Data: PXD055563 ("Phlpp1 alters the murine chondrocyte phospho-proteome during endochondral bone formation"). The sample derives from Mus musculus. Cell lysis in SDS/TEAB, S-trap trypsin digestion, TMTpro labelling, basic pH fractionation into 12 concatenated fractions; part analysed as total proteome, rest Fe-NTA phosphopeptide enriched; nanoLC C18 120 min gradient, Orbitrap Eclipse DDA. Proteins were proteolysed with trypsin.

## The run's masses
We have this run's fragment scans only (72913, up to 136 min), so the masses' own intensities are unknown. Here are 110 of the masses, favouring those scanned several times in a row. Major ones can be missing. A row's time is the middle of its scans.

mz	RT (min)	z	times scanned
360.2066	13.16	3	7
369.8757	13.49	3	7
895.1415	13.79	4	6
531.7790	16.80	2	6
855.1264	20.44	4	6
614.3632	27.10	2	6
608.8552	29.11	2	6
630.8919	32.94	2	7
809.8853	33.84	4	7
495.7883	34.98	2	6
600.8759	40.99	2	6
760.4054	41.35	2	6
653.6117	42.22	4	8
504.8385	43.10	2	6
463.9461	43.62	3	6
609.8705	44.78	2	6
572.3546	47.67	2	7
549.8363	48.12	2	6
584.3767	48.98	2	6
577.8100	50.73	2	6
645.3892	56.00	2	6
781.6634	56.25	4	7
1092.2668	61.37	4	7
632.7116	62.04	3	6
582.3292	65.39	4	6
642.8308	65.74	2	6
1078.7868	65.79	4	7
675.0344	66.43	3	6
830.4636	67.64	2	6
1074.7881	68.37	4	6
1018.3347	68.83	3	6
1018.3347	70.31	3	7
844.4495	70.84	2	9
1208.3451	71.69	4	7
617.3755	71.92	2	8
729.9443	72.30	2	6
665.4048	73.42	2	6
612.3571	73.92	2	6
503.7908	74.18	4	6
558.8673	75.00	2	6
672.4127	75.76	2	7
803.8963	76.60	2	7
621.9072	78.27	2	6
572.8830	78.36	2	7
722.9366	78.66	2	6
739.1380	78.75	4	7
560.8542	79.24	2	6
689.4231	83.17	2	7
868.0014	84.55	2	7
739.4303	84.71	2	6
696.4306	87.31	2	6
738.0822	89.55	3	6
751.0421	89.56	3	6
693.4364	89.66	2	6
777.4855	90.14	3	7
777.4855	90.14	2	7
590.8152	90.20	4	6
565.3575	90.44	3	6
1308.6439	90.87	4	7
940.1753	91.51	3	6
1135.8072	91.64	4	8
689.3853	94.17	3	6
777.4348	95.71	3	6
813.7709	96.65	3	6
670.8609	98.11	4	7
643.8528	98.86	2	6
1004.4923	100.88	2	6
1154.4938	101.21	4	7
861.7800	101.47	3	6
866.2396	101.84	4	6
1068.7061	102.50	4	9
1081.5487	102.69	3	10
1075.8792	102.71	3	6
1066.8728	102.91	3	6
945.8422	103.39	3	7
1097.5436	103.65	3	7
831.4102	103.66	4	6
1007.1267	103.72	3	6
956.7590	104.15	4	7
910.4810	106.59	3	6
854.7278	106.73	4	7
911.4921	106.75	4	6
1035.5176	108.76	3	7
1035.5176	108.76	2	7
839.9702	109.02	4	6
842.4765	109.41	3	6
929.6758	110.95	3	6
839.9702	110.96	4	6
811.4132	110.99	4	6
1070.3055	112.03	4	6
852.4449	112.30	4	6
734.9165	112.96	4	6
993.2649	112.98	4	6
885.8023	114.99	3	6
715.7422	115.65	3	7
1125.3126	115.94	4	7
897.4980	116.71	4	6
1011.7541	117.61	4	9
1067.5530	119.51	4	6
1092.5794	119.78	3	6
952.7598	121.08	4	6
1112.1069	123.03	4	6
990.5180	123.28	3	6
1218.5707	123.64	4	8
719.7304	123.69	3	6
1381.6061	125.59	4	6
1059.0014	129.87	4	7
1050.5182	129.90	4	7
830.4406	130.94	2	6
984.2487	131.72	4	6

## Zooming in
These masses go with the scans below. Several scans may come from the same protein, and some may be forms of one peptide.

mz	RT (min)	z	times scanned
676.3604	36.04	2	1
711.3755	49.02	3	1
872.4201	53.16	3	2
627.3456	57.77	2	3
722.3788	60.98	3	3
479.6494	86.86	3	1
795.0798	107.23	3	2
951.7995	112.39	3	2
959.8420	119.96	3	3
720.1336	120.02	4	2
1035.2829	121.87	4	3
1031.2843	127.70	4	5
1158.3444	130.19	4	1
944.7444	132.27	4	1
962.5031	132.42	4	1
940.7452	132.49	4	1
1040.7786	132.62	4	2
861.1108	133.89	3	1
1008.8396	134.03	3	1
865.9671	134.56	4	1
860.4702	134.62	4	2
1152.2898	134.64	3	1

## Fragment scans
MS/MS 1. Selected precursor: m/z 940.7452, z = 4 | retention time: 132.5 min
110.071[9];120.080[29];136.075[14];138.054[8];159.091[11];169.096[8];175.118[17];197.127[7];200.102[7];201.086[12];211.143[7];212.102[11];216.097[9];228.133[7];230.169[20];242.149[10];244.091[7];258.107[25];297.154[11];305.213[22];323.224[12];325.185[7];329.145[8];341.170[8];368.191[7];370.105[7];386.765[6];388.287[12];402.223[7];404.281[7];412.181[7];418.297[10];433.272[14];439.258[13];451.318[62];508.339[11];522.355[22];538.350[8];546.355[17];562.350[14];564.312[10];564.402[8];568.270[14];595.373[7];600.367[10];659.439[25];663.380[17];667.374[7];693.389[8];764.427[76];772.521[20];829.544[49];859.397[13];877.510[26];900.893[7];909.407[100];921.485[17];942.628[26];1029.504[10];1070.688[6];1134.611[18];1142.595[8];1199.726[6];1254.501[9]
Possible identities: {"[+304.2071]-SAVMALQEASEAYLVGLFEDTNLC[+57.0215]AIHAK[+304.2071]": "90%"}
Protein: Histone H3.2 (H3c2, P84228)
Fragment assignments: 764.427 -> b5 | 451.318 -> y1 | 120.080 -> Imm-F | 877.510 -> b6 | 522.355 -> y2 | 305.213 -> intact tag | 1134.611 -> b8 | 136.075 -> Imm-Y | 562.350 -> b3 | 110.071 -> Imm-H | 693.389 -> b4 | 329.145 -> internal QEA

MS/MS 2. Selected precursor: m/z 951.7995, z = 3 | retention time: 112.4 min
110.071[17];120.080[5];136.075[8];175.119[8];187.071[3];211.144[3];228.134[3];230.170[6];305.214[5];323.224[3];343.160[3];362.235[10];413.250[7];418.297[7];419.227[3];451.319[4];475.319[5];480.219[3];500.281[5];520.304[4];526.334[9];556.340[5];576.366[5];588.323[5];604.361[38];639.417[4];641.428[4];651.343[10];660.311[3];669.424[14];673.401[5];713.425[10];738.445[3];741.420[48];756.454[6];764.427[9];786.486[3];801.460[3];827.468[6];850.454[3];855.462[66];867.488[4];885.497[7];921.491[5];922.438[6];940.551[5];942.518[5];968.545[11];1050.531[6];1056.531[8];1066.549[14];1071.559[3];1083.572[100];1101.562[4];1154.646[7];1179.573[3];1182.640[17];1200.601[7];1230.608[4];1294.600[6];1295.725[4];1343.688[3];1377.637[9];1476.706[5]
Possible identities: {"[+304.2071]-GPPLSEGEELVM[+15.9949]DEEAYVLYHR": "99%"}
Protein: Glutamate-rich WD repeat-containing protein 1 (Grwd1, Q810D6)
Fragment assignments: 110.071 -> Imm-H | 669.424 -> b4 | 362.235 -> b1 | 1377.637 -> y11-CH4SO | 175.119 -> y1 | 136.075 -> Imm-Y | 1200.601 -> b9 | 885.497 -> b6 | 1294.600 -> y10 | 1050.531 -> y8 | 756.454 -> b5 | 942.518 -> b7 | 921.491 -> y7 | 305.214 -> intact tag | 1476.706 -> y12-CH4SO | 588.323 -> y4 | 556.340 -> b3 | 641.428 -> a4 | 867.488 -> b6-H2O | 1179.573 -> y9 | 850.454 -> y6 | 738.445 -> b5-H2O | 1071.559 -> b8

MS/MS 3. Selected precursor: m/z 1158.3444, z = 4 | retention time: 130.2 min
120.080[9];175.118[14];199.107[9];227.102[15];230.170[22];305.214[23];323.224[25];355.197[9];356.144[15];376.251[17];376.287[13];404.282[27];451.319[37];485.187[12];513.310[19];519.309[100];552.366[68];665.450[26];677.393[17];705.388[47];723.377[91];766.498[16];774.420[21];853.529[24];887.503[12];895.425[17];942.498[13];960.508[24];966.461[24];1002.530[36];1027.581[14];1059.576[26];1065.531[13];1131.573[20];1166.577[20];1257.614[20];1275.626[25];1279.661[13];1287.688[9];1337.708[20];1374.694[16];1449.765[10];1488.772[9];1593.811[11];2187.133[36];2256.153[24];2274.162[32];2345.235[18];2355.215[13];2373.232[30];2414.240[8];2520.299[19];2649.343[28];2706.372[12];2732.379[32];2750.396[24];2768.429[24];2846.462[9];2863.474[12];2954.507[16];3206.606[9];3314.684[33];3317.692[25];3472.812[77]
Possible identities: {"[+304.2071]-AHFNLDESGVLSLDRVESVFETLVEDSPEEESTLTK[+304.2071]": "99%"}
Protein: Hypoxia up-regulated protein 1 (Hyou1, Q9JKR6)
Fragment assignments: 552.366 -> y2 | 451.319 -> y1 | 1002.530 -> b6 | 2187.133 -> b17 | 2732.379 -> b22-H2O | 2274.162 -> b18 | 2373.232 -> b19 | 2649.343 -> b21 | 665.450 -> y3 | 1275.626 -> b9 | 2256.153 -> b18-H2O | 2750.396 -> b22 | 853.529 -> y5 | 305.214 -> intact tag | 774.420 -> b4 | 1337.708 -> y9 | 1131.573 -> b7 | 1257.614 -> b9-H2O | 513.310 -> b2 | 2520.299 -> b20 | 2345.235 -> a19 | 376.251 -> b1 | 1374.694 -> b10 | 766.498 -> y4 | 356.144 -> internal PEE | 227.102 -> internal PE | 2355.215 -> b19-H2O | 485.187 -> internal PEEE | 2863.474 -> b23 | 887.503 -> b5 | 2846.462 -> b23-NH3 | 3206.606 -> b26 | 120.080 -> Imm-F | 199.107 -> internal PE-CO

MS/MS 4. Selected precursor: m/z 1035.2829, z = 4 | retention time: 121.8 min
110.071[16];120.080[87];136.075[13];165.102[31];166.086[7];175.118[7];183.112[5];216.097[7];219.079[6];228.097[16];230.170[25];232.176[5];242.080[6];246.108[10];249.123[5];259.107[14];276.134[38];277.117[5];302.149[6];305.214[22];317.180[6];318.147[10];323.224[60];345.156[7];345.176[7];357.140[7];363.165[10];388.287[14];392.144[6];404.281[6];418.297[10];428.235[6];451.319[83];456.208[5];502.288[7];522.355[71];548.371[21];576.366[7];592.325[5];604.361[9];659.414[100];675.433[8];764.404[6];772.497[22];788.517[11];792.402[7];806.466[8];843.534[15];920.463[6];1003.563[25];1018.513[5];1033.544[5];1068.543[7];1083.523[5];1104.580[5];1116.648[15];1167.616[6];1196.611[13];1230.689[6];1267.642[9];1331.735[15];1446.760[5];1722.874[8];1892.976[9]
Possible identities: {"[+304.2071]-FQSSAVM[+15.9949]ALQEASEAYLVGLFEDTNLC[+57.0215]AIHAK[+304.2071]": "90%"}
Protein: Histone H3.2 (H3c2, P84228)
Fragment assignments: 659.414 -> y3 | 120.080 -> Imm-F | 451.319 -> y1 | 522.355 -> y2 | 1003.563 -> y6 | 772.497 -> y4 | 305.214 -> intact tag | 110.071 -> Imm-H | 228.097 -> internal SSA-H2O | 843.534 -> y5 | 1331.735 -> y9 | 1116.648 -> y7 | 259.107 -> internal FE-H2O | 136.075 -> Imm-Y | 318.147 -> internal AVM[+15.9949] | 246.108 -> internal SSA | 1892.976 -> y14 | 1722.874 -> y12 | 216.097 -> internal QS | 502.288 -> y6²⁺ | 345.156 -> internal LC[+57.0215]A | 345.176 -> internal SSAV | 219.079 -> internal M[+15.9949]A | 392.144 -> internal FED | 1230.689 -> y8 | 1446.760 -> y10 | 277.117 -> internal FE | 249.123 -> internal FE-CO

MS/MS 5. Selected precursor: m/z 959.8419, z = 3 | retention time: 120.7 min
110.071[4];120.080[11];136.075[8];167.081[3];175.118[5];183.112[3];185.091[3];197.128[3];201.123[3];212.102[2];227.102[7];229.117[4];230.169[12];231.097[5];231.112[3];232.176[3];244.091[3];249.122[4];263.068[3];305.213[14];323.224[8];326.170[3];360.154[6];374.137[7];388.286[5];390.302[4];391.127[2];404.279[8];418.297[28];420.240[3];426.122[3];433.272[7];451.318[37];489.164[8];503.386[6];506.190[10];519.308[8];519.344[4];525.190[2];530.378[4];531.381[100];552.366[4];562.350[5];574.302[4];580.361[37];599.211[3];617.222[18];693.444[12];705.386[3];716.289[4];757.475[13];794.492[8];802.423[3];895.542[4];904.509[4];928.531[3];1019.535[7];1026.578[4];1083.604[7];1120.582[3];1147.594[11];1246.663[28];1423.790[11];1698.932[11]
Possible identities: {"[+304.2071]-LIPEM[+15.9949]DQVFTEVEMTTLEK[+304.2071]": "99%"}
Protein: Hypoxia up-regulated protein 1 (Hyou1, Q9JKR6)
Fragment assignments: 531.381 -> b2 | 451.318 -> y1 | 580.361 -> y2 | 418.297 -> b1 | 1246.663 -> b8 | 617.222 -> internal PEM[+15.9949]DQ | 305.213 -> intact tag | 757.475 -> b4 | 693.444 -> y3 | 1147.594 -> b7 | 120.080 -> Imm-F | 794.492 -> y4 | 489.164 -> internal PEM[+15.9949]D | 227.102 -> internal PE | 374.137 -> internal PEM[+15.9949] | 1083.604 -> b7-CH4SO | 1019.535 -> b6 | 503.386 -> a2 | 231.097 -> internal TE | 562.350 -> y2-H2O | 390.302 -> a1 | 1026.578 -> y6 | 229.117 -> internal EV | 716.289 -> internal PEM[+15.9949]DQV | 904.509 -> b5 | 249.122 -> internal FT | 895.542 -> y5 | 231.112 -> internal FT-H2O | 201.123 -> internal EV-CO | 244.091 -> internal DQ | 263.068 -> internal M[+15.9949]D | 391.127 -> internal M[+15.9949]DQ

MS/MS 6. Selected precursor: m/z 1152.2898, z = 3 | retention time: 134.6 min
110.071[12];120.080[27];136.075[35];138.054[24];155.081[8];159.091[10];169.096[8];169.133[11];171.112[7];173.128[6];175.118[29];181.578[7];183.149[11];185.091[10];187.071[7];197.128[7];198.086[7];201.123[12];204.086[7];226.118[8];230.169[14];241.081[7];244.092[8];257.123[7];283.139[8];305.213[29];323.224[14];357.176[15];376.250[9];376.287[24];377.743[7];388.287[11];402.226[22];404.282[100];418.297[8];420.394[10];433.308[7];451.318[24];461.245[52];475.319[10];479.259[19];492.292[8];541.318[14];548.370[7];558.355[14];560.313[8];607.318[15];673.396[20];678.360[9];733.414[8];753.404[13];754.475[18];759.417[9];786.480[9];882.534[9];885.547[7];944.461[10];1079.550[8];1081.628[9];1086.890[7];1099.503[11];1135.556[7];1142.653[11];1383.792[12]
Possible identities: {"[+304.2071]-VPGPVQQALQSAEM[+15.9949]SLDQIEQVILVGGATR": "90%"}
Protein: Hypoxia up-regulated protein 1 (Hyou1, Q9JKR6)
Fragment assignments: 404.282 -> b1 | 461.245 -> y5 | 305.213 -> intact tag | 175.118 -> y1 | 376.287 -> a1 | 673.396 -> y7 | 479.259 -> internal PGPVQ | 754.475 -> b5 | 357.176 -> internal LDQ | 607.318 -> internal PGPVQQ | 558.355 -> b3 | 1383.792 -> y13 | 1142.653 -> y11 | 882.534 -> b6 | 786.480 -> y8 | 1081.628 -> b8 | 560.313 -> y6 | 885.547 -> y9

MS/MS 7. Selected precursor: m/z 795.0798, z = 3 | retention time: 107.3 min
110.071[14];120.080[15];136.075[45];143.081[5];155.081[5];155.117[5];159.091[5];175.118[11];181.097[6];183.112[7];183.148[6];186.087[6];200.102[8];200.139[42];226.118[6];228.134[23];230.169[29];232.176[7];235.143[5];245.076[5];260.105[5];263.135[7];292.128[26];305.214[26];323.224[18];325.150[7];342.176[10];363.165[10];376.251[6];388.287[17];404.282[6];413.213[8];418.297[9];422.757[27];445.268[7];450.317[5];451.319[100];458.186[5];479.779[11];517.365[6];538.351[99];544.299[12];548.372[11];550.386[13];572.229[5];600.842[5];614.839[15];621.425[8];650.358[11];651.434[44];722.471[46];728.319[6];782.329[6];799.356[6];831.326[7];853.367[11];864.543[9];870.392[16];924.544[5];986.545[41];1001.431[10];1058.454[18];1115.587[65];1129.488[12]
Possible identities: {"NINADEAAAMGAVYQAAALSK[+304.2071]": "99%"}
Protein: Hypoxia up-regulated protein 1 (Hyou1, Q9JKR6)
Fragment assignments: 451.319 -> y1 | 538.351 -> y2 | 722.471 -> y4 | 136.075 -> Imm-Y | 651.434 -> y3 | 200.139 -> a2 | 305.214 -> intact tag | 292.128 -> internal YQ | 228.134 -> b2 | 1058.454 -> b11 | 870.392 -> b9 | 1129.488 -> b12 | 853.367 -> b9-NH3 | 1001.431 -> b10 | 363.165 -> internal YQA | 342.176 -> b3 | 864.543 -> y6 | 200.102 -> internal QA | 413.213 -> b4 | 325.150 -> b3-NH3 | 186.087 -> internal NA | 782.329 -> b8-NH3 | 728.319 -> b7 | 799.356 -> b8 | 245.076 -> internal DE | 260.105 -> internal AMG | 143.081 -> internal AA

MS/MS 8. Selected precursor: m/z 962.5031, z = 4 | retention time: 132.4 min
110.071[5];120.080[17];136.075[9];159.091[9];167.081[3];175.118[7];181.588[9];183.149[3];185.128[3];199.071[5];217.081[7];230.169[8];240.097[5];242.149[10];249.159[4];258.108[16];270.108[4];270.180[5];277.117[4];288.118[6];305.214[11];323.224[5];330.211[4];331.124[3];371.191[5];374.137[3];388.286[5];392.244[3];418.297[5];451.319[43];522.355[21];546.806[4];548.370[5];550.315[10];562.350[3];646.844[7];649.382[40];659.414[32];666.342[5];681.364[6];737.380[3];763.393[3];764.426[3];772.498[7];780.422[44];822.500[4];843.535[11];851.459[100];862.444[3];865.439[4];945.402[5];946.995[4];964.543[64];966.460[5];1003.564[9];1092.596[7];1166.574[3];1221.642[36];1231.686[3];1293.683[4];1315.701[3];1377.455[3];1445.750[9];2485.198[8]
Compared with scan 1, the neutral mass is about 87.03 Da heavier. The peaks in common include that scan's y1 and y2. Moved by the same mass: scan 1's b3 to 649.382 (b4 here), b4 to 780.422 (b5 here), b5 to 851.459 (b6 here), b6 to 964.543 (b7 here), b8 to 1221.642 (b9 here).
Possible identities: {"[+304.2071]-SSAVMALQEASEAYLVGLFEDTNLC[+57.0215]AIHAK[+304.2071]": "99%"}
Protein: Histone H3.2 (H3c2, P84228)
Fragment assignments: 851.459 -> b6 | 964.543 -> b7 | 780.422 -> b5 | 451.319 -> y1 | 649.382 -> b4 | 1221.642 -> b9 | 659.414 -> y3 | 522.355 -> y2 | 120.080 -> Imm-F | 258.108 -> internal QE | 843.535 -> y5 | 305.214 -> intact tag | 550.315 -> b3 | 242.149 -> internal LQ | 1003.564 -> y6 | 136.075 -> Imm-Y | 217.081 -> internal SE | 1092.596 -> b8 | 772.498 -> y4 | 288.118 -> internal EAS | 110.071 -> Imm-H | 199.071 -> internal SE-H2O | 371.191 -> internal LQE | 270.180 -> internal LVG | 240.097 -> internal QE-H2O | 330.211 -> y3²⁺ | 270.108 -> internal EAS-H2O | 946.995 -> y14²⁺ | 277.117 -> internal FE | 185.128 -> internal AL | 392.244 -> b1 | 331.124 -> internal DTN

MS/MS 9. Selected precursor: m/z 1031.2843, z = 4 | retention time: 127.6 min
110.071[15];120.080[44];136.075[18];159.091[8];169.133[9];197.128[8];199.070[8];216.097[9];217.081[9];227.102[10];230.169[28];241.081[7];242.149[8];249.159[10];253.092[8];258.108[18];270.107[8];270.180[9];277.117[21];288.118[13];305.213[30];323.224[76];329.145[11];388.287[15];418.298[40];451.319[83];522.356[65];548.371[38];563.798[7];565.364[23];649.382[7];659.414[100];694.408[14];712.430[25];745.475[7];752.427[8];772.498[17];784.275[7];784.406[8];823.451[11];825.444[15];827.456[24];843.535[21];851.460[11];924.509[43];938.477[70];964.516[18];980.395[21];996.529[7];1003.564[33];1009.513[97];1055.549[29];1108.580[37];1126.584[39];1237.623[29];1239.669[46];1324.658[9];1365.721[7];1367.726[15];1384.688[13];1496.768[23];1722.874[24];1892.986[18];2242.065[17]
Compared with scan 4, the neutral mass is about 15.99 Da lighter. The peaks in common include that scan's y1, y2, y3, y4, y5, y6, y12 and y14.
Possible identities: {"[+304.2071]-FQSSAVMALQEASEAYLVGLFEDTNLC[+57.0215]AIHAK[+304.2071]": "99%"}
Protein: Histone H3.2 (H3c2, P84228)
Fragment assignments: 659.414 -> y3 | 451.319 -> y1 | 938.477 -> y14-NH3²⁺ | 522.356 -> y2 | 1239.669 -> b9 | 120.080 -> Imm-F | 924.509 -> b6 | 1126.584 -> b8 | 1108.580 -> b8-H2O | 1003.564 -> y6 | 305.213 -> intact tag | 1055.549 -> b7 | 1722.874 -> y12 | 1496.768 -> b11 | 277.117 -> internal FE | 843.535 -> y5 | 258.108 -> internal QE | 1892.986 -> y14 | 136.075 -> Imm-Y | 772.498 -> y4 | 1367.726 -> b10 | 825.444 -> b5 | 110.071 -> Imm-H | 288.118 -> internal EAS | 329.145 -> internal QEA | 217.081 -> internal SE | 270.180 -> internal LVG | 216.097 -> internal QS | 242.149 -> internal LQ | 270.107 -> internal EAS-H2O | 199.070 -> internal SE-H2O | 996.529 -> y15²⁺

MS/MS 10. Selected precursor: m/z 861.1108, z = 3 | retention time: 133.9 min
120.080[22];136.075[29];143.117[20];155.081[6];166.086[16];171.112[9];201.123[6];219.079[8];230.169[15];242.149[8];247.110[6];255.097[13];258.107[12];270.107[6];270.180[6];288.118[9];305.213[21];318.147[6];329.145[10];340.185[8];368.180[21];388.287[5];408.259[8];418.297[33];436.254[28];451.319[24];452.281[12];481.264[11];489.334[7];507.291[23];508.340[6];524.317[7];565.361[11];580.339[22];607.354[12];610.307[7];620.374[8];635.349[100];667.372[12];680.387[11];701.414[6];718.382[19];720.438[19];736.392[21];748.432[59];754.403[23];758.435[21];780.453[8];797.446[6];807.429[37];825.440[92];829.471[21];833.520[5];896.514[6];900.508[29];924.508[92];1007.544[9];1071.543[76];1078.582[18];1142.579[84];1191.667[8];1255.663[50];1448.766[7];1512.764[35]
Possible identities: {"[+304.2071]-FQSSAVM[+15.9949]ALQEASEAYLVGLF": "99%"}
Protein: Histone H3.2 (H3c2, P84228)
Fragment assignments: 924.508 -> b6 | 825.440 -> b5 | 1142.579 -> b8 | 1071.543 -> b7 | 1255.663 -> b9 | 807.429 -> b5-H2O | 1512.764 -> b11 | 136.075 -> Imm-Y | 754.403 -> b4 | 120.080 -> Imm-F | 580.339 -> b2 | 736.392 -> b4-H2O | 305.213 -> intact tag | 143.117 -> internal AV-CO | 1078.582 -> b8-CH4SO | 166.086 -> y1 | 258.107 -> internal QE | 667.372 -> b3 | 452.281 -> b1 | 329.145 -> internal QEA | 288.118 -> internal EAS | 1007.544 -> b7-CH4SO | 171.112 -> internal AV | 1191.667 -> b9-CH4SO | 242.149 -> internal LQ | 219.079 -> internal M[+15.9949]A | 1448.766 -> b11-CH4SO | 270.107 -> internal EAS-H2O | 318.147 -> internal AVM[+15.9949] | 896.514 -> a6 | 247.110 -> internal VM[+15.9949] | 797.446 -> a5 | 270.180 -> internal LVG

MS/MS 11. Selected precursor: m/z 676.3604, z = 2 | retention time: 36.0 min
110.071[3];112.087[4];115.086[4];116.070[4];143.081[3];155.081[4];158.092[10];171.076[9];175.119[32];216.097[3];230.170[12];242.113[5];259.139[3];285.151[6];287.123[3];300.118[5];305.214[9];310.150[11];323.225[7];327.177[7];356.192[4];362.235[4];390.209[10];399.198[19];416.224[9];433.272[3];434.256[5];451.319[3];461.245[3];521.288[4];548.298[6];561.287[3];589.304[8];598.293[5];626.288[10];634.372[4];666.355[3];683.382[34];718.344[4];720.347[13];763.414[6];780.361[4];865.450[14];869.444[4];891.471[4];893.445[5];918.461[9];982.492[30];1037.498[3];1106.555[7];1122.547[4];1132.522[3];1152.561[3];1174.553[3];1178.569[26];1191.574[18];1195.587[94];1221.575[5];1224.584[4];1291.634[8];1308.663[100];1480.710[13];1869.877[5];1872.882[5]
Possible identities: {"[+304.2071]-ESLEQAQSR": "99%"}
Protein: Rap guanine nucleotide exchange factor 2 (Rapgef2, Q8CHG7)
Fragment assignments: 175.119 -> y1 | 390.209 -> y3 | 158.092 -> y1-NH3 | 305.214 -> intact tag | 918.461 -> y8 | 589.304 -> y5 | 763.414 -> b4 | 434.256 -> b1 | 521.288 -> b2 | 112.087 -> Imm-R-NH3 | 634.372 -> b3 | 891.471 -> b5 | 718.344 -> y6 | 461.245 -> y4

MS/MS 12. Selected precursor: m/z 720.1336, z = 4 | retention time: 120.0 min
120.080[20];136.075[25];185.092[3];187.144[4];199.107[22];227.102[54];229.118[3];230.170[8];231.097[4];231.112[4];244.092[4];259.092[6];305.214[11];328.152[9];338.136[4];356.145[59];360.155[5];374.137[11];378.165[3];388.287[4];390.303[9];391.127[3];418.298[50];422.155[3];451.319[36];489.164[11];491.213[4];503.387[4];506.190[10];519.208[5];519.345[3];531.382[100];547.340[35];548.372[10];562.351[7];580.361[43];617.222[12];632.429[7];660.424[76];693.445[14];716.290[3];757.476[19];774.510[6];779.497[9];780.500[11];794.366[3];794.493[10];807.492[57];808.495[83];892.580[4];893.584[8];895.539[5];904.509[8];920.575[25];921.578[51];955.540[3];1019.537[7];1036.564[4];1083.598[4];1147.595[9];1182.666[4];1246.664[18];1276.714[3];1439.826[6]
Same neutral mass as scan 5, at another charge. The peaks in common include that scan's b6, b7, b8, y1, y2, y3, y4 and y5.
Possible identities: {"[+304.2071]-LIPEM[+15.9949]DQVFTEVEMTTLEK[+304.2071]": "98%"}
Protein: Hypoxia up-regulated protein 1 (Hyou1, Q9JKR6)
Fragment assignments: 531.382 -> b2 | 418.298 -> b1 | 580.361 -> y2 | 451.319 -> y1 | 120.080 -> Imm-F | 757.476 -> b4 | 1246.664 -> b8 | 693.445 -> y3 | 617.222 -> internal PEM[+15.9949]DQ | 374.137 -> internal PEM[+15.9949] | 305.214 -> intact tag | 489.164 -> internal PEM[+15.9949]D | 794.493 -> y4 | 390.303 -> a1 | 1147.595 -> b7 | 904.509 -> b5 | 562.351 -> y2-H2O | 1019.537 -> b6 | 895.539 -> y5 | 360.155 -> internal VEM | 503.387 -> a2 | 1182.666 -> b8-CH4SO | 1083.598 -> b7-CH4SO | 391.127 -> internal M[+15.9949]DQ | 955.540 -> b6-CH4SO | 378.165 -> internal FTE | 716.290 -> internal PEM[+15.9949]DQV

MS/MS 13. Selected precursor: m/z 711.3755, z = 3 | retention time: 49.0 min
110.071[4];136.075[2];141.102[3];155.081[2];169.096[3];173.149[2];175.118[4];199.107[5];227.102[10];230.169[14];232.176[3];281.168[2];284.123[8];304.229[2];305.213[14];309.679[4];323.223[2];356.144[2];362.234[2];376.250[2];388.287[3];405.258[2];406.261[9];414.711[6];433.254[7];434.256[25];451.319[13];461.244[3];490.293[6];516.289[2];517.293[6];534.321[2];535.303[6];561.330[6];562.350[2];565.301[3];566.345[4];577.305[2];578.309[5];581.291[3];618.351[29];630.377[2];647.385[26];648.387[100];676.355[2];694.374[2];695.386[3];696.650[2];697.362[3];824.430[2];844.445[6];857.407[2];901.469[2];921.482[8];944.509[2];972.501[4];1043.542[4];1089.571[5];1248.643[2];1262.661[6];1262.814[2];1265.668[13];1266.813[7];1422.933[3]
Possible identities: {"[+304.2071]-GQAGPEGAAPAPEEDK[+304.2071]": "99%"}
Protein: Hypoxia up-regulated protein 1 (Hyou1, Q9JKR6)
Fragment assignments: 618.351 -> b4 | 305.213 -> intact tag | 451.319 -> y1 | 284.123 -> internal GPE | 921.482 -> y5 | 561.330 -> b3 | 490.293 -> b2 | 844.445 -> b6 | 1089.571 -> y7 | 1043.542 -> b9 | 972.501 -> b8 | 566.345 -> y2 | 461.244 -> y5²⁺ | 695.386 -> y3 | 901.469 -> b7 | 824.430 -> y4 | 944.509 -> a8 | 356.144 -> internal PEE | 362.234 -> b1

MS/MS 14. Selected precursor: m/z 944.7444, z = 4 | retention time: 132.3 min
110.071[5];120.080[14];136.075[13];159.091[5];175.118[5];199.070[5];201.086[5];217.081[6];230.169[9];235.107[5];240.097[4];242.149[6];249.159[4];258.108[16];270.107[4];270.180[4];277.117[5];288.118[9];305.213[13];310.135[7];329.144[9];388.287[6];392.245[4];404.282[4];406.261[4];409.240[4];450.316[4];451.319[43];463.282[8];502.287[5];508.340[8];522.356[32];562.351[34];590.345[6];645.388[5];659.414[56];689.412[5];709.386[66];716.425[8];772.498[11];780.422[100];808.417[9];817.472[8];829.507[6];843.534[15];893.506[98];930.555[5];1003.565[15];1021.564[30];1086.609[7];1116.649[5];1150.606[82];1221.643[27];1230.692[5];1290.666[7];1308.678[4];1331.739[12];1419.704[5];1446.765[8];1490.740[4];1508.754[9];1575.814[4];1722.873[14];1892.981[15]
Relative to scan 1, this peptide measures about 16.00 Da heavier. The peaks in common include that scan's b3, y1 and y2. Moved by the same mass: scan 1's b4 to 709.386, b5 to 780.422, b6 to 893.506, b8 to 1150.606.
Possible identities: {"[+304.2071]-SAVM[+15.9949]ALQEASEAYLVGLFEDTNLC[+57.0215]AIHAK[+304.2071]": "99%"}
Protein: Histone H3.2 (H3c2, P84228)
Fragment assignments: 780.422 -> b5 | 893.506 -> b6 | 1150.606 -> b8 | 709.386 -> b4 | 659.414 -> y3 | 451.319 -> y1 | 562.351 -> b3 | 522.356 -> y2 | 1021.564 -> b7 | 1221.643 -> b9 | 258.108 -> internal QE | 843.534 -> y5 | 1892.981 -> y14 | 1003.565 -> y6 | 120.080 -> Imm-F | 1722.873 -> y12 | 136.075 -> Imm-Y | 305.213 -> intact tag | 1331.739 -> y9 | 772.498 -> y4 | 1508.754 -> b12 | 288.118 -> internal EAS | 329.144 -> internal QEA | 463.282 -> b2 | 1446.765 -> y10 | 716.425 -> b5-CH4SO | 1086.609 -> b8-CH4SO | 1290.666 -> b10-H2O | 242.149 -> internal LQ | 829.507 -> b6-CH4SO | 217.081 -> internal SE | 1419.704 -> b11-H2O | 645.388 -> b4-CH4SO | 1230.692 -> y8 | 199.070 -> internal SE-H2O | 1116.649 -> y7 | 110.071 -> Imm-H | 277.117 -> internal FE | 201.086 -> internal EA | 235.107 -> internal AY | 502.287 -> y6²⁺ | 270.107 -> internal EAS-H2O | 270.180 -> internal LVG | 1575.814 -> y11 | 1490.740 -> b12-H2O | 392.245 -> b1 | 240.097 -> internal QE-H2O | 1308.678 -> b10

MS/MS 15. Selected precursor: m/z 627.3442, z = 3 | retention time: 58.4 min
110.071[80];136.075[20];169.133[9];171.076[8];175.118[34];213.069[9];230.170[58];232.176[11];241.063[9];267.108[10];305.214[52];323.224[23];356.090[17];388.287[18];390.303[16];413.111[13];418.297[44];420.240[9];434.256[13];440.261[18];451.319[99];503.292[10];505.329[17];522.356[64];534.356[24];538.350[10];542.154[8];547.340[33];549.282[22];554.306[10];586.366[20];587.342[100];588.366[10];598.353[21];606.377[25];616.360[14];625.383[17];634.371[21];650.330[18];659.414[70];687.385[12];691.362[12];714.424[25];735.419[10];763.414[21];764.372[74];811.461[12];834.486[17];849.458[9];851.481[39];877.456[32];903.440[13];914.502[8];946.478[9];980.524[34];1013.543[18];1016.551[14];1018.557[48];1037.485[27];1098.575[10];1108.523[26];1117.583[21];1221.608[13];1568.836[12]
Compared with scan 8, this peptide measures about 1966.97 Da lighter. Recurring here: that scan's y1, y2 and y3.
Possible identities: {"[+304.2071]-EDTNLC[+57.0215]AIHAK[+304.2071]": "99%"}
Protein: Histone H3.2 (H3c2, P84228) (or a close relative)
Fragment assignments: 451.319 -> y1 | 110.071 -> Imm-H | 764.372 -> b4 | 659.414 -> y3 | 522.356 -> y2 | 305.214 -> intact tag | 877.456 -> b5 | 1037.485 -> b6 | 1108.523 -> b7 | 549.282 -> b2 | 650.330 -> b3 | 505.329 -> y2-NH3 | 434.256 -> b1 | 1221.608 -> b8 | 849.458 -> a5

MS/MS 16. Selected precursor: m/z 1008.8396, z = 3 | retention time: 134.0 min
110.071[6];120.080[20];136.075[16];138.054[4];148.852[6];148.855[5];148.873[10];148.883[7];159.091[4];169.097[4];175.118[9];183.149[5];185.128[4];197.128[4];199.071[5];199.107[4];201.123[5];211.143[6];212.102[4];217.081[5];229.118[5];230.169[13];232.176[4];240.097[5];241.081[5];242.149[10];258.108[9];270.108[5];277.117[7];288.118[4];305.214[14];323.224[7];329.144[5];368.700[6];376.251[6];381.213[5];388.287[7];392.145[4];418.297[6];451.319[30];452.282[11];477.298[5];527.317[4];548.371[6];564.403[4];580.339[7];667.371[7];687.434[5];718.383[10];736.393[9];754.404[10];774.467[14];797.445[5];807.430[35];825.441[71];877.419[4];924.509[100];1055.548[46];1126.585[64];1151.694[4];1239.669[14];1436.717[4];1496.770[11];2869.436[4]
Against scan 9, the neutral mass is about 1097.61 Da lighter. The peaks in common include that scan's b5, b6, b7, b8, b9 and b11.
Possible identities: {"[+304.2071]-FQSSAVMALQEASEAYLVGLFEDTN": "90%"}
Protein: Histone H3.2 (H3c2, P84228)
Fragment assignments: 924.509 -> b6 | 825.441 -> b5 | 1126.585 -> b8 | 1055.548 -> b7 | 807.430 -> b5-H2O | 120.080 -> Imm-F | 136.075 -> Imm-Y | 305.214 -> intact tag | 1239.669 -> b9 | 452.282 -> b1 | 1496.770 -> b11 | 754.404 -> b4 | 242.149 -> internal LQ | 258.108 -> internal QE | 736.393 -> b4-H2O | 667.371 -> b3 | 277.117 -> internal FE | 580.339 -> b2 | 797.445 -> a5 | 329.144 -> internal QEA | 240.097 -> internal QE-H2O | 217.081 -> y2-NH3 | 270.108 -> internal EAS-H2O | 288.118 -> internal EAS | 185.128 -> internal AL | 392.145 -> internal FED

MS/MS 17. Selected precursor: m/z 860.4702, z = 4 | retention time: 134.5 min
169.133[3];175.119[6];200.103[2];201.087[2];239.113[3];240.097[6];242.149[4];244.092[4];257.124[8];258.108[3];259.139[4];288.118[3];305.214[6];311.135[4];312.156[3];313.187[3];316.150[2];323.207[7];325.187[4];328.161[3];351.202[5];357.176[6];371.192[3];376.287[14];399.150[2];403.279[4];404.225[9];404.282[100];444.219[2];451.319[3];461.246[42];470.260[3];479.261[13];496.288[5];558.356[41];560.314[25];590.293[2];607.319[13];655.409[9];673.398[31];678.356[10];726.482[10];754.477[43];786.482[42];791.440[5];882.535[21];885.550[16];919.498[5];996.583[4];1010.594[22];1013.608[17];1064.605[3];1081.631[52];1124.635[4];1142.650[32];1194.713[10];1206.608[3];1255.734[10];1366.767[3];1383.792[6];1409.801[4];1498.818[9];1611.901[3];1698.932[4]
Compared with scan 6, the neutral mass is about 16.00 Da lighter. Recurring here: scan 6's y1, y5, y6, y7, y8, y9, y11 and y13.
Possible identities: {"[+304.2071]-VPGPVQQALQSAEMSLDQIEQVILVGGATR": "99%"}
Protein: Hypoxia up-regulated protein 1 (Hyou1, Q9JKR6)
Fragment assignments: 404.282 -> b1 | 1081.631 -> b8 | 754.477 -> b5 | 461.246 -> y5 | 786.482 -> y8 | 558.356 -> b3 | 1142.650 -> y11 | 673.398 -> y7 | 560.314 -> y6 | 1010.594 -> b7 | 882.535 -> b6 | 1013.608 -> y10 | 885.550 -> y9 | 376.287 -> a1 | 607.319 -> internal PGPVQQ | 479.261 -> internal PGPVQ | 1194.713 -> b9 | 1255.734 -> y12 | 726.482 -> a5 | 404.225 -> y4 | 655.409 -> b4 | 1498.818 -> y14 | 257.124 -> internal QQ | 240.097 -> internal EQ-H2O | 175.119 -> y1 | 357.176 -> internal LDQ | 1383.792 -> y13 | 305.214 -> intact tag | 351.202 -> internal PGPV | 244.092 -> internal DQ | 259.139 -> y2-NH3 | 1124.635 -> y11-H2O | 1698.932 -> y16 | 996.583 -> y10-NH3 | 325.187 -> internal PVQ | 1409.801 -> b11 | 242.149 -> internal LQ | 288.118 -> internal SAE | 328.161 -> internal QQA | 1611.901 -> y15 | 1366.767 -> y13-NH3 | 371.192 -> internal QIE | 470.260 -> internal LDQI | 1064.605 -> b8-NH3 | 313.187 -> internal QAL | 258.108 -> internal EQ | 200.103 -> internal QA | 316.150 -> internal SLD | 201.087 -> internal AE | 444.219 -> y5-NH3

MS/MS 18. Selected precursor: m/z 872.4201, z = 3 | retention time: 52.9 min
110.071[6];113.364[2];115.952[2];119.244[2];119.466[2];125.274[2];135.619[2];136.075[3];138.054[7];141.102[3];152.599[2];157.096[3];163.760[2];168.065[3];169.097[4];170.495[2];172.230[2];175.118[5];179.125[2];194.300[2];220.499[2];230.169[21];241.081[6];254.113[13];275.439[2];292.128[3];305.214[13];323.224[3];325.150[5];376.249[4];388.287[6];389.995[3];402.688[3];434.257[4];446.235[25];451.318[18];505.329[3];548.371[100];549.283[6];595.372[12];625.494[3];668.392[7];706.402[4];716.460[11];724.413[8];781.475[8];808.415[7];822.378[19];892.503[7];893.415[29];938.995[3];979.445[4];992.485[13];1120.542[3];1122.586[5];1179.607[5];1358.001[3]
Possible identities: {"[+304.2071]-EN[+0.9840]GTDAVQEEEESPAEGSK[+304.2071]": "99%"}
Protein: Hypoxia up-regulated protein 1 (Hyou1, Q9JKR6)
Fragment assignments: 893.415 -> b6 | 822.378 -> b5 | 451.318 -> y1 | 305.214 -> intact tag | 992.485 -> b7 | 595.372 -> y3 | 724.413 -> y4 | 892.503 -> y6 | 549.283 -> b2 | 434.257 -> b1 | 706.402 -> y4-H2O | 1120.542 -> b8

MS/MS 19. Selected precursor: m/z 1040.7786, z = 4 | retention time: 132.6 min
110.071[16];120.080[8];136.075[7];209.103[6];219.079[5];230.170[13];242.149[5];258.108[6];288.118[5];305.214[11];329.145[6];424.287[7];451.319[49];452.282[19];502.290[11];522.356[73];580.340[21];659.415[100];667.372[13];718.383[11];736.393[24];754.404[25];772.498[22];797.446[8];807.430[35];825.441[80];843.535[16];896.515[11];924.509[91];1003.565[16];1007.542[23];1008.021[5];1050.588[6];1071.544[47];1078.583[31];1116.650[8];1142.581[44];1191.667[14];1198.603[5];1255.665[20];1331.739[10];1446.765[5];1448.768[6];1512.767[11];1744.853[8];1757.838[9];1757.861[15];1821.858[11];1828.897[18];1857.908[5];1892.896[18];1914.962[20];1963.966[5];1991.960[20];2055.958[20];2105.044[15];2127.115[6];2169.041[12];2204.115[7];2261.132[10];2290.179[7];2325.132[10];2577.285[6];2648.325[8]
Compared with scan 4, this peptide measures about 21.98 Da heavier. The peaks in common include scan 4's y3, y4, y5, y6, y6²⁺, y7, y9 and y10.
Possible identities: {"[+304.2071]-FQSSAVM[+15.9949]ALQEASEAYLVGLFEDTNLC[+57.0215]AIHAK[+304.2071] + a sodium ion in place of a proton (+21.982 Da) (site open)": "90%"}
Protein: Histone H3.2 (H3c2, P84228)
Fragment assignments: 659.415 -> y3 | 924.509 -> b6 | 825.441 -> b5 | 522.356 -> y2 | 451.319 -> y1 | 1071.544 -> b7 | 1142.581 -> b8 | 807.430 -> b5-H2O | 1078.583 -> b8-CH4SO | 754.404 -> b4 | 736.393 -> b4-H2O | 1007.542 -> b7-CH4SO | 772.498 -> y4 | 580.340 -> b2 | 2055.958 -> b16 | 1255.665 -> b9 | 1991.960 -> b16-CH4SO | 452.282 -> b1 | 1892.896 -> b15 | 1828.897 -> b15-CH4SO | 1003.565 -> y6 | 110.071 -> Imm-H | 843.535 -> y5 | 1757.861 -> b14-CH4SO | 2105.044 -> b17-CH4SO | 1191.667 -> b9-CH4SO | 667.372 -> b3 | 2169.041 -> b17 | 305.214 -> intact tag | 896.515 -> a6 | 1512.767 -> b11 | 502.290 -> y6²⁺ | 1821.858 -> b14 | 2261.132 -> b19-CH4SO | 1331.739 -> y9 | 2325.132 -> b19 | 797.446 -> a5 | 120.080 -> Imm-F | 1116.650 -> y7 | 2648.325 -> y21 | 136.075 -> Imm-Y | 2204.115 -> b18-CH4SO | 424.287 -> a1 | 329.145 -> internal QEA | 258.108 -> internal QE | 209.103 -> internal HA | 1448.768 -> b11-CH4SO | 2577.285 -> y20 | 1446.765 -> y10 | 219.079 -> internal M[+15.9949]A | 242.149 -> internal LQ | 288.118 -> internal EAS

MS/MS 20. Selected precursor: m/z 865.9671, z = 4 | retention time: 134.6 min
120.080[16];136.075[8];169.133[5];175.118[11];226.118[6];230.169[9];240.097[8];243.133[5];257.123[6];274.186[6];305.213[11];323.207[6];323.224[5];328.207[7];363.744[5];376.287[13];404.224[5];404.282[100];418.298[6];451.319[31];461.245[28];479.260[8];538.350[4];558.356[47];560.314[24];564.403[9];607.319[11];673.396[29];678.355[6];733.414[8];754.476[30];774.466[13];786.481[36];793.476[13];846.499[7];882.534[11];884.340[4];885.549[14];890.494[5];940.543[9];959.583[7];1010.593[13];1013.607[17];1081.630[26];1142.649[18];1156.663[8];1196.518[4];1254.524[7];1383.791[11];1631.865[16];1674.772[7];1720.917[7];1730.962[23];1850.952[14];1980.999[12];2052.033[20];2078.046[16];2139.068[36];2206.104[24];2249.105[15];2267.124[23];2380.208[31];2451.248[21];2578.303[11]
Against scan 17, the neutral mass is about 21.99 Da heavier. Recurring here: that scan's y5, y6, y7, y8, y9, y10, y11 and y13.
Possible identities: {"[+304.2071]-VPGPVQQALQSAEMSLDQIEQVILVGGATR, carrying a sodium ion in place of a proton (+21.982 Da) at an undetermined site": "90%"}
Protein: Hypoxia up-regulated protein 1 (Hyou1, Q9JKR6)
Fragment assignments: 404.282 -> b1 | 558.356 -> b3 | 786.481 -> y8 | 2139.068 -> y20 | 2380.208 -> y22 | 754.476 -> b5 | 673.396 -> y7 | 461.245 -> y5 | 1081.630 -> b8 | 2206.104 -> b18 | 560.314 -> y6 | 2267.124 -> y21 | 2451.248 -> y23 | 2052.033 -> y19 | 1142.649 -> y11 | 1013.607 -> y10 | 1631.865 -> b13 | 2078.046 -> b17 | 2249.105 -> y21-H2O | 885.549 -> y9 | 376.287 -> a1 | 1010.593 -> b7 | 1980.999 -> y18 | 305.213 -> intact tag | 175.118 -> y1 | 882.534 -> b6 | 1383.791 -> y13 | 607.319 -> internal PGPVQQ | 479.260 -> internal PGPVQ | 257.123 -> internal QQ | 404.224 -> y4 | 243.133 -> internal IE

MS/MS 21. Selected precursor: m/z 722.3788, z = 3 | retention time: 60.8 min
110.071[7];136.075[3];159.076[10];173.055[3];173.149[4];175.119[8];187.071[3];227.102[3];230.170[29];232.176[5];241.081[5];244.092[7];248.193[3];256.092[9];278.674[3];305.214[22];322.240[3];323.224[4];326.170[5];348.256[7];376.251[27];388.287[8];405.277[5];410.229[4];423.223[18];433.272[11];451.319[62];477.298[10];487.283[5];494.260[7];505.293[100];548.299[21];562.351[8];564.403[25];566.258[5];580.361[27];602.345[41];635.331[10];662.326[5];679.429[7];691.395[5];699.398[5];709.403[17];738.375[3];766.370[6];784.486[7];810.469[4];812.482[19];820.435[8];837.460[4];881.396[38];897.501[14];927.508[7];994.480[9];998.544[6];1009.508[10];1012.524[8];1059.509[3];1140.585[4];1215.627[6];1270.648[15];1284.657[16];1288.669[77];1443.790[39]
Possible identities: {"[+304.2071]-AEPPLN[+0.9840]ASAGDQEEK[+304.2071]": "99%"}
Protein: Hypoxia up-regulated protein 1 (Hyou1, Q9JKR6)
Fragment assignments: 505.293 -> b2 | 451.319 -> y1 | 602.345 -> b3 | 580.361 -> y2 | 376.251 -> b1 | 305.214 -> intact tag | 812.482 -> b5 | 423.223 -> internal PPLN[+0.9840] | 709.403 -> y3 | 159.076 -> internal AS | 1009.508 -> y6 | 477.298 -> a2 | 820.435 -> y4-NH3 | 562.351 -> y2-H2O | 244.092 -> internal DQ | 927.508 -> b6 | 348.256 -> a1 | 494.260 -> internal PPLN[+0.9840]A | 784.486 -> a5 | 998.544 -> b7 | 699.398 -> b4 | 326.170 -> internal PLN[+0.9840] | 487.283 -> b2-H2O | 691.395 -> y3-H2O | 837.460 -> y4 | 410.229 -> y4-H2O²⁺ | 173.055 -> internal GD | 227.102 -> internal EP | 187.071 -> internal N[+0.9840]A

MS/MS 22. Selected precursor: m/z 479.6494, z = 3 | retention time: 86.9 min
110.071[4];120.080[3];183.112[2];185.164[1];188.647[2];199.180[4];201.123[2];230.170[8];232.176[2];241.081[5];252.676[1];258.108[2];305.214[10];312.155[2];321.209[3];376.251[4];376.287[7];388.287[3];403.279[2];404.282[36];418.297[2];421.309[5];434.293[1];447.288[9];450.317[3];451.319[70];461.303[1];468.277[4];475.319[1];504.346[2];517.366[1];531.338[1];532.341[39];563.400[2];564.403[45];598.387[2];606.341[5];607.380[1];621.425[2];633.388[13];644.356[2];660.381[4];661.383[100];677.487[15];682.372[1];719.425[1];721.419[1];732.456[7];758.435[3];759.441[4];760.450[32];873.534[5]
Possible identities: {"[+304.2071]-VQEVLLK[+304.2071]": "99%"}
Protein: Hypoxia up-regulated protein 1 (Hyou1, Q9JKR6)
Fragment assignments: 661.383 -> b3 | 451.319 -> y1 | 564.403 -> y2 | 532.341 -> b2 | 404.282 -> b1 | 760.450 -> b4 | 677.487 -> y3 | 633.388 -> a3 | 305.214 -> intact tag | 732.456 -> a4 | 376.287 -> a1 | 873.534 -> b5 | 504.346 -> a2 | 258.108 -> internal QE | 644.356 -> b3-NH3 | 434.293 -> y1-NH3

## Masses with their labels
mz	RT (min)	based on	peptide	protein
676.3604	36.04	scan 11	[+304.2071]-ESLEQAQSR	Rapgef2
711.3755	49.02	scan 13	[+304.2071]-GQAGPEGAAPAPEEDK[+304.2071]	Hyou1
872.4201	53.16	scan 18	[+304.2071]-EN[+0.9840]GTDAVQEEEESPAEGSK[+304.2071]	Hyou1
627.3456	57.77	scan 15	[+304.2071]-EDTNLC[+57.0215]AIHAK[+304.2071]	H3c2 (or a close relative)
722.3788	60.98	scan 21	[+304.2071]-AEPPLN[+0.9840]ASAGDQEEK[+304.2071]	Hyou1
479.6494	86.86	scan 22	[+304.2071]-VQEVLLK[+304.2071]	Hyou1
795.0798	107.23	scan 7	NINADEAAAMGAVYQAAALSK[+304.2071]	Hyou1
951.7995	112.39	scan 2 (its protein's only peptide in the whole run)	[+304.2071]-GPPLSEGEELVM[+15.9949]DEEAYVLYHR	Grwd1 (rests on one peptide)
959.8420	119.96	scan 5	[+304.2071]-LIPEM[+15.9949]DQVFTEVEMTTLEK[+304.2071]	Hyou1
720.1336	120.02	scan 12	[+304.2071]-LIPEM[+15.9949]DQVFTEVEMTTLEK[+304.2071]	Hyou1
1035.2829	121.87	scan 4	[+304.2071]-FQSSAVM[+15.9949]ALQEASEAYLVGLFEDTNLC[+57.0215]AIHAK[+304.2071]	H3c2
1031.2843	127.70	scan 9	[+304.2071]-FQSSAVMALQEASEAYLVGLFEDTNLC[+57.0215]AIHAK[+304.2071]	H3c2
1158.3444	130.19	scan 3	[+304.2071]-AHFNLDESGVLSLDRVESVFETLVEDSPEEESTLTK[+304.2071]	Hyou1
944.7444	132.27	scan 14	[+304.2071]-SAVM[+15.9949]ALQEASEAYLVGLFEDTNLC[+57.0215]AIHAK[+304.2071]	H3c2
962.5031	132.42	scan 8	[+304.2071]-SSAVMALQEASEAYLVGLFEDTNLC[+57.0215]AIHAK[+304.2071]	H3c2
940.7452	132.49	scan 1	[+304.2071]-SAVMALQEASEAYLVGLFEDTNLC[+57.0215]AIHAK[+304.2071]	H3c2
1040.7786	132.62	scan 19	[+304.2071]-FQSSAVM[+15.9949]ALQEASEAYLVGLFEDTNLC[+57.0215]AIHAK[+304.2071], carrying a sodium ion in place of a proton (+21.982 Da) at an undetermined site	H3c2
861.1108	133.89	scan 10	[+304.2071]-FQSSAVM[+15.9949]ALQEASEAYLVGLF	H3c2
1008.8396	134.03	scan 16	[+304.2071]-FQSSAVMALQEASEAYLVGLFEDTN	H3c2
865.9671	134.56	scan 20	[+304.2071]-VPGPVQQALQSAEMSLDQIEQVILVGGATR with a sodium ion in place of a proton (+21.982 Da) (unlocalised)	Hyou1
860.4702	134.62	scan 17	[+304.2071]-VPGPVQQALQSAEMSLDQIEQVILVGGATR	Hyou1
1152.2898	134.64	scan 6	[+304.2071]-VPGPVQQALQSAEM[+15.9949]SLDQIEQVILVGGATR	Hyou1

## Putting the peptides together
- Scans 1, 4, 8, 9, 10, 14, 15, 16 and 19: 6 peptides of Histone H3.2 (H3c2, P84228). These scans cover residues 85-116 of its 136 residues. 1 of the peptides could also come from a close relative.
- Scans 3, 5, 6, 7, 12, 13, 17, 18, 20, 21 and 22: 8 peptides of Hypoxia up-regulated protein 1 (Hyou1, Q9JKR6). These scans cover residues 359-388, 392-398, 408-428, 541-576, 595-613, 670-685, 841-859 and 926-940 of its 999 residues.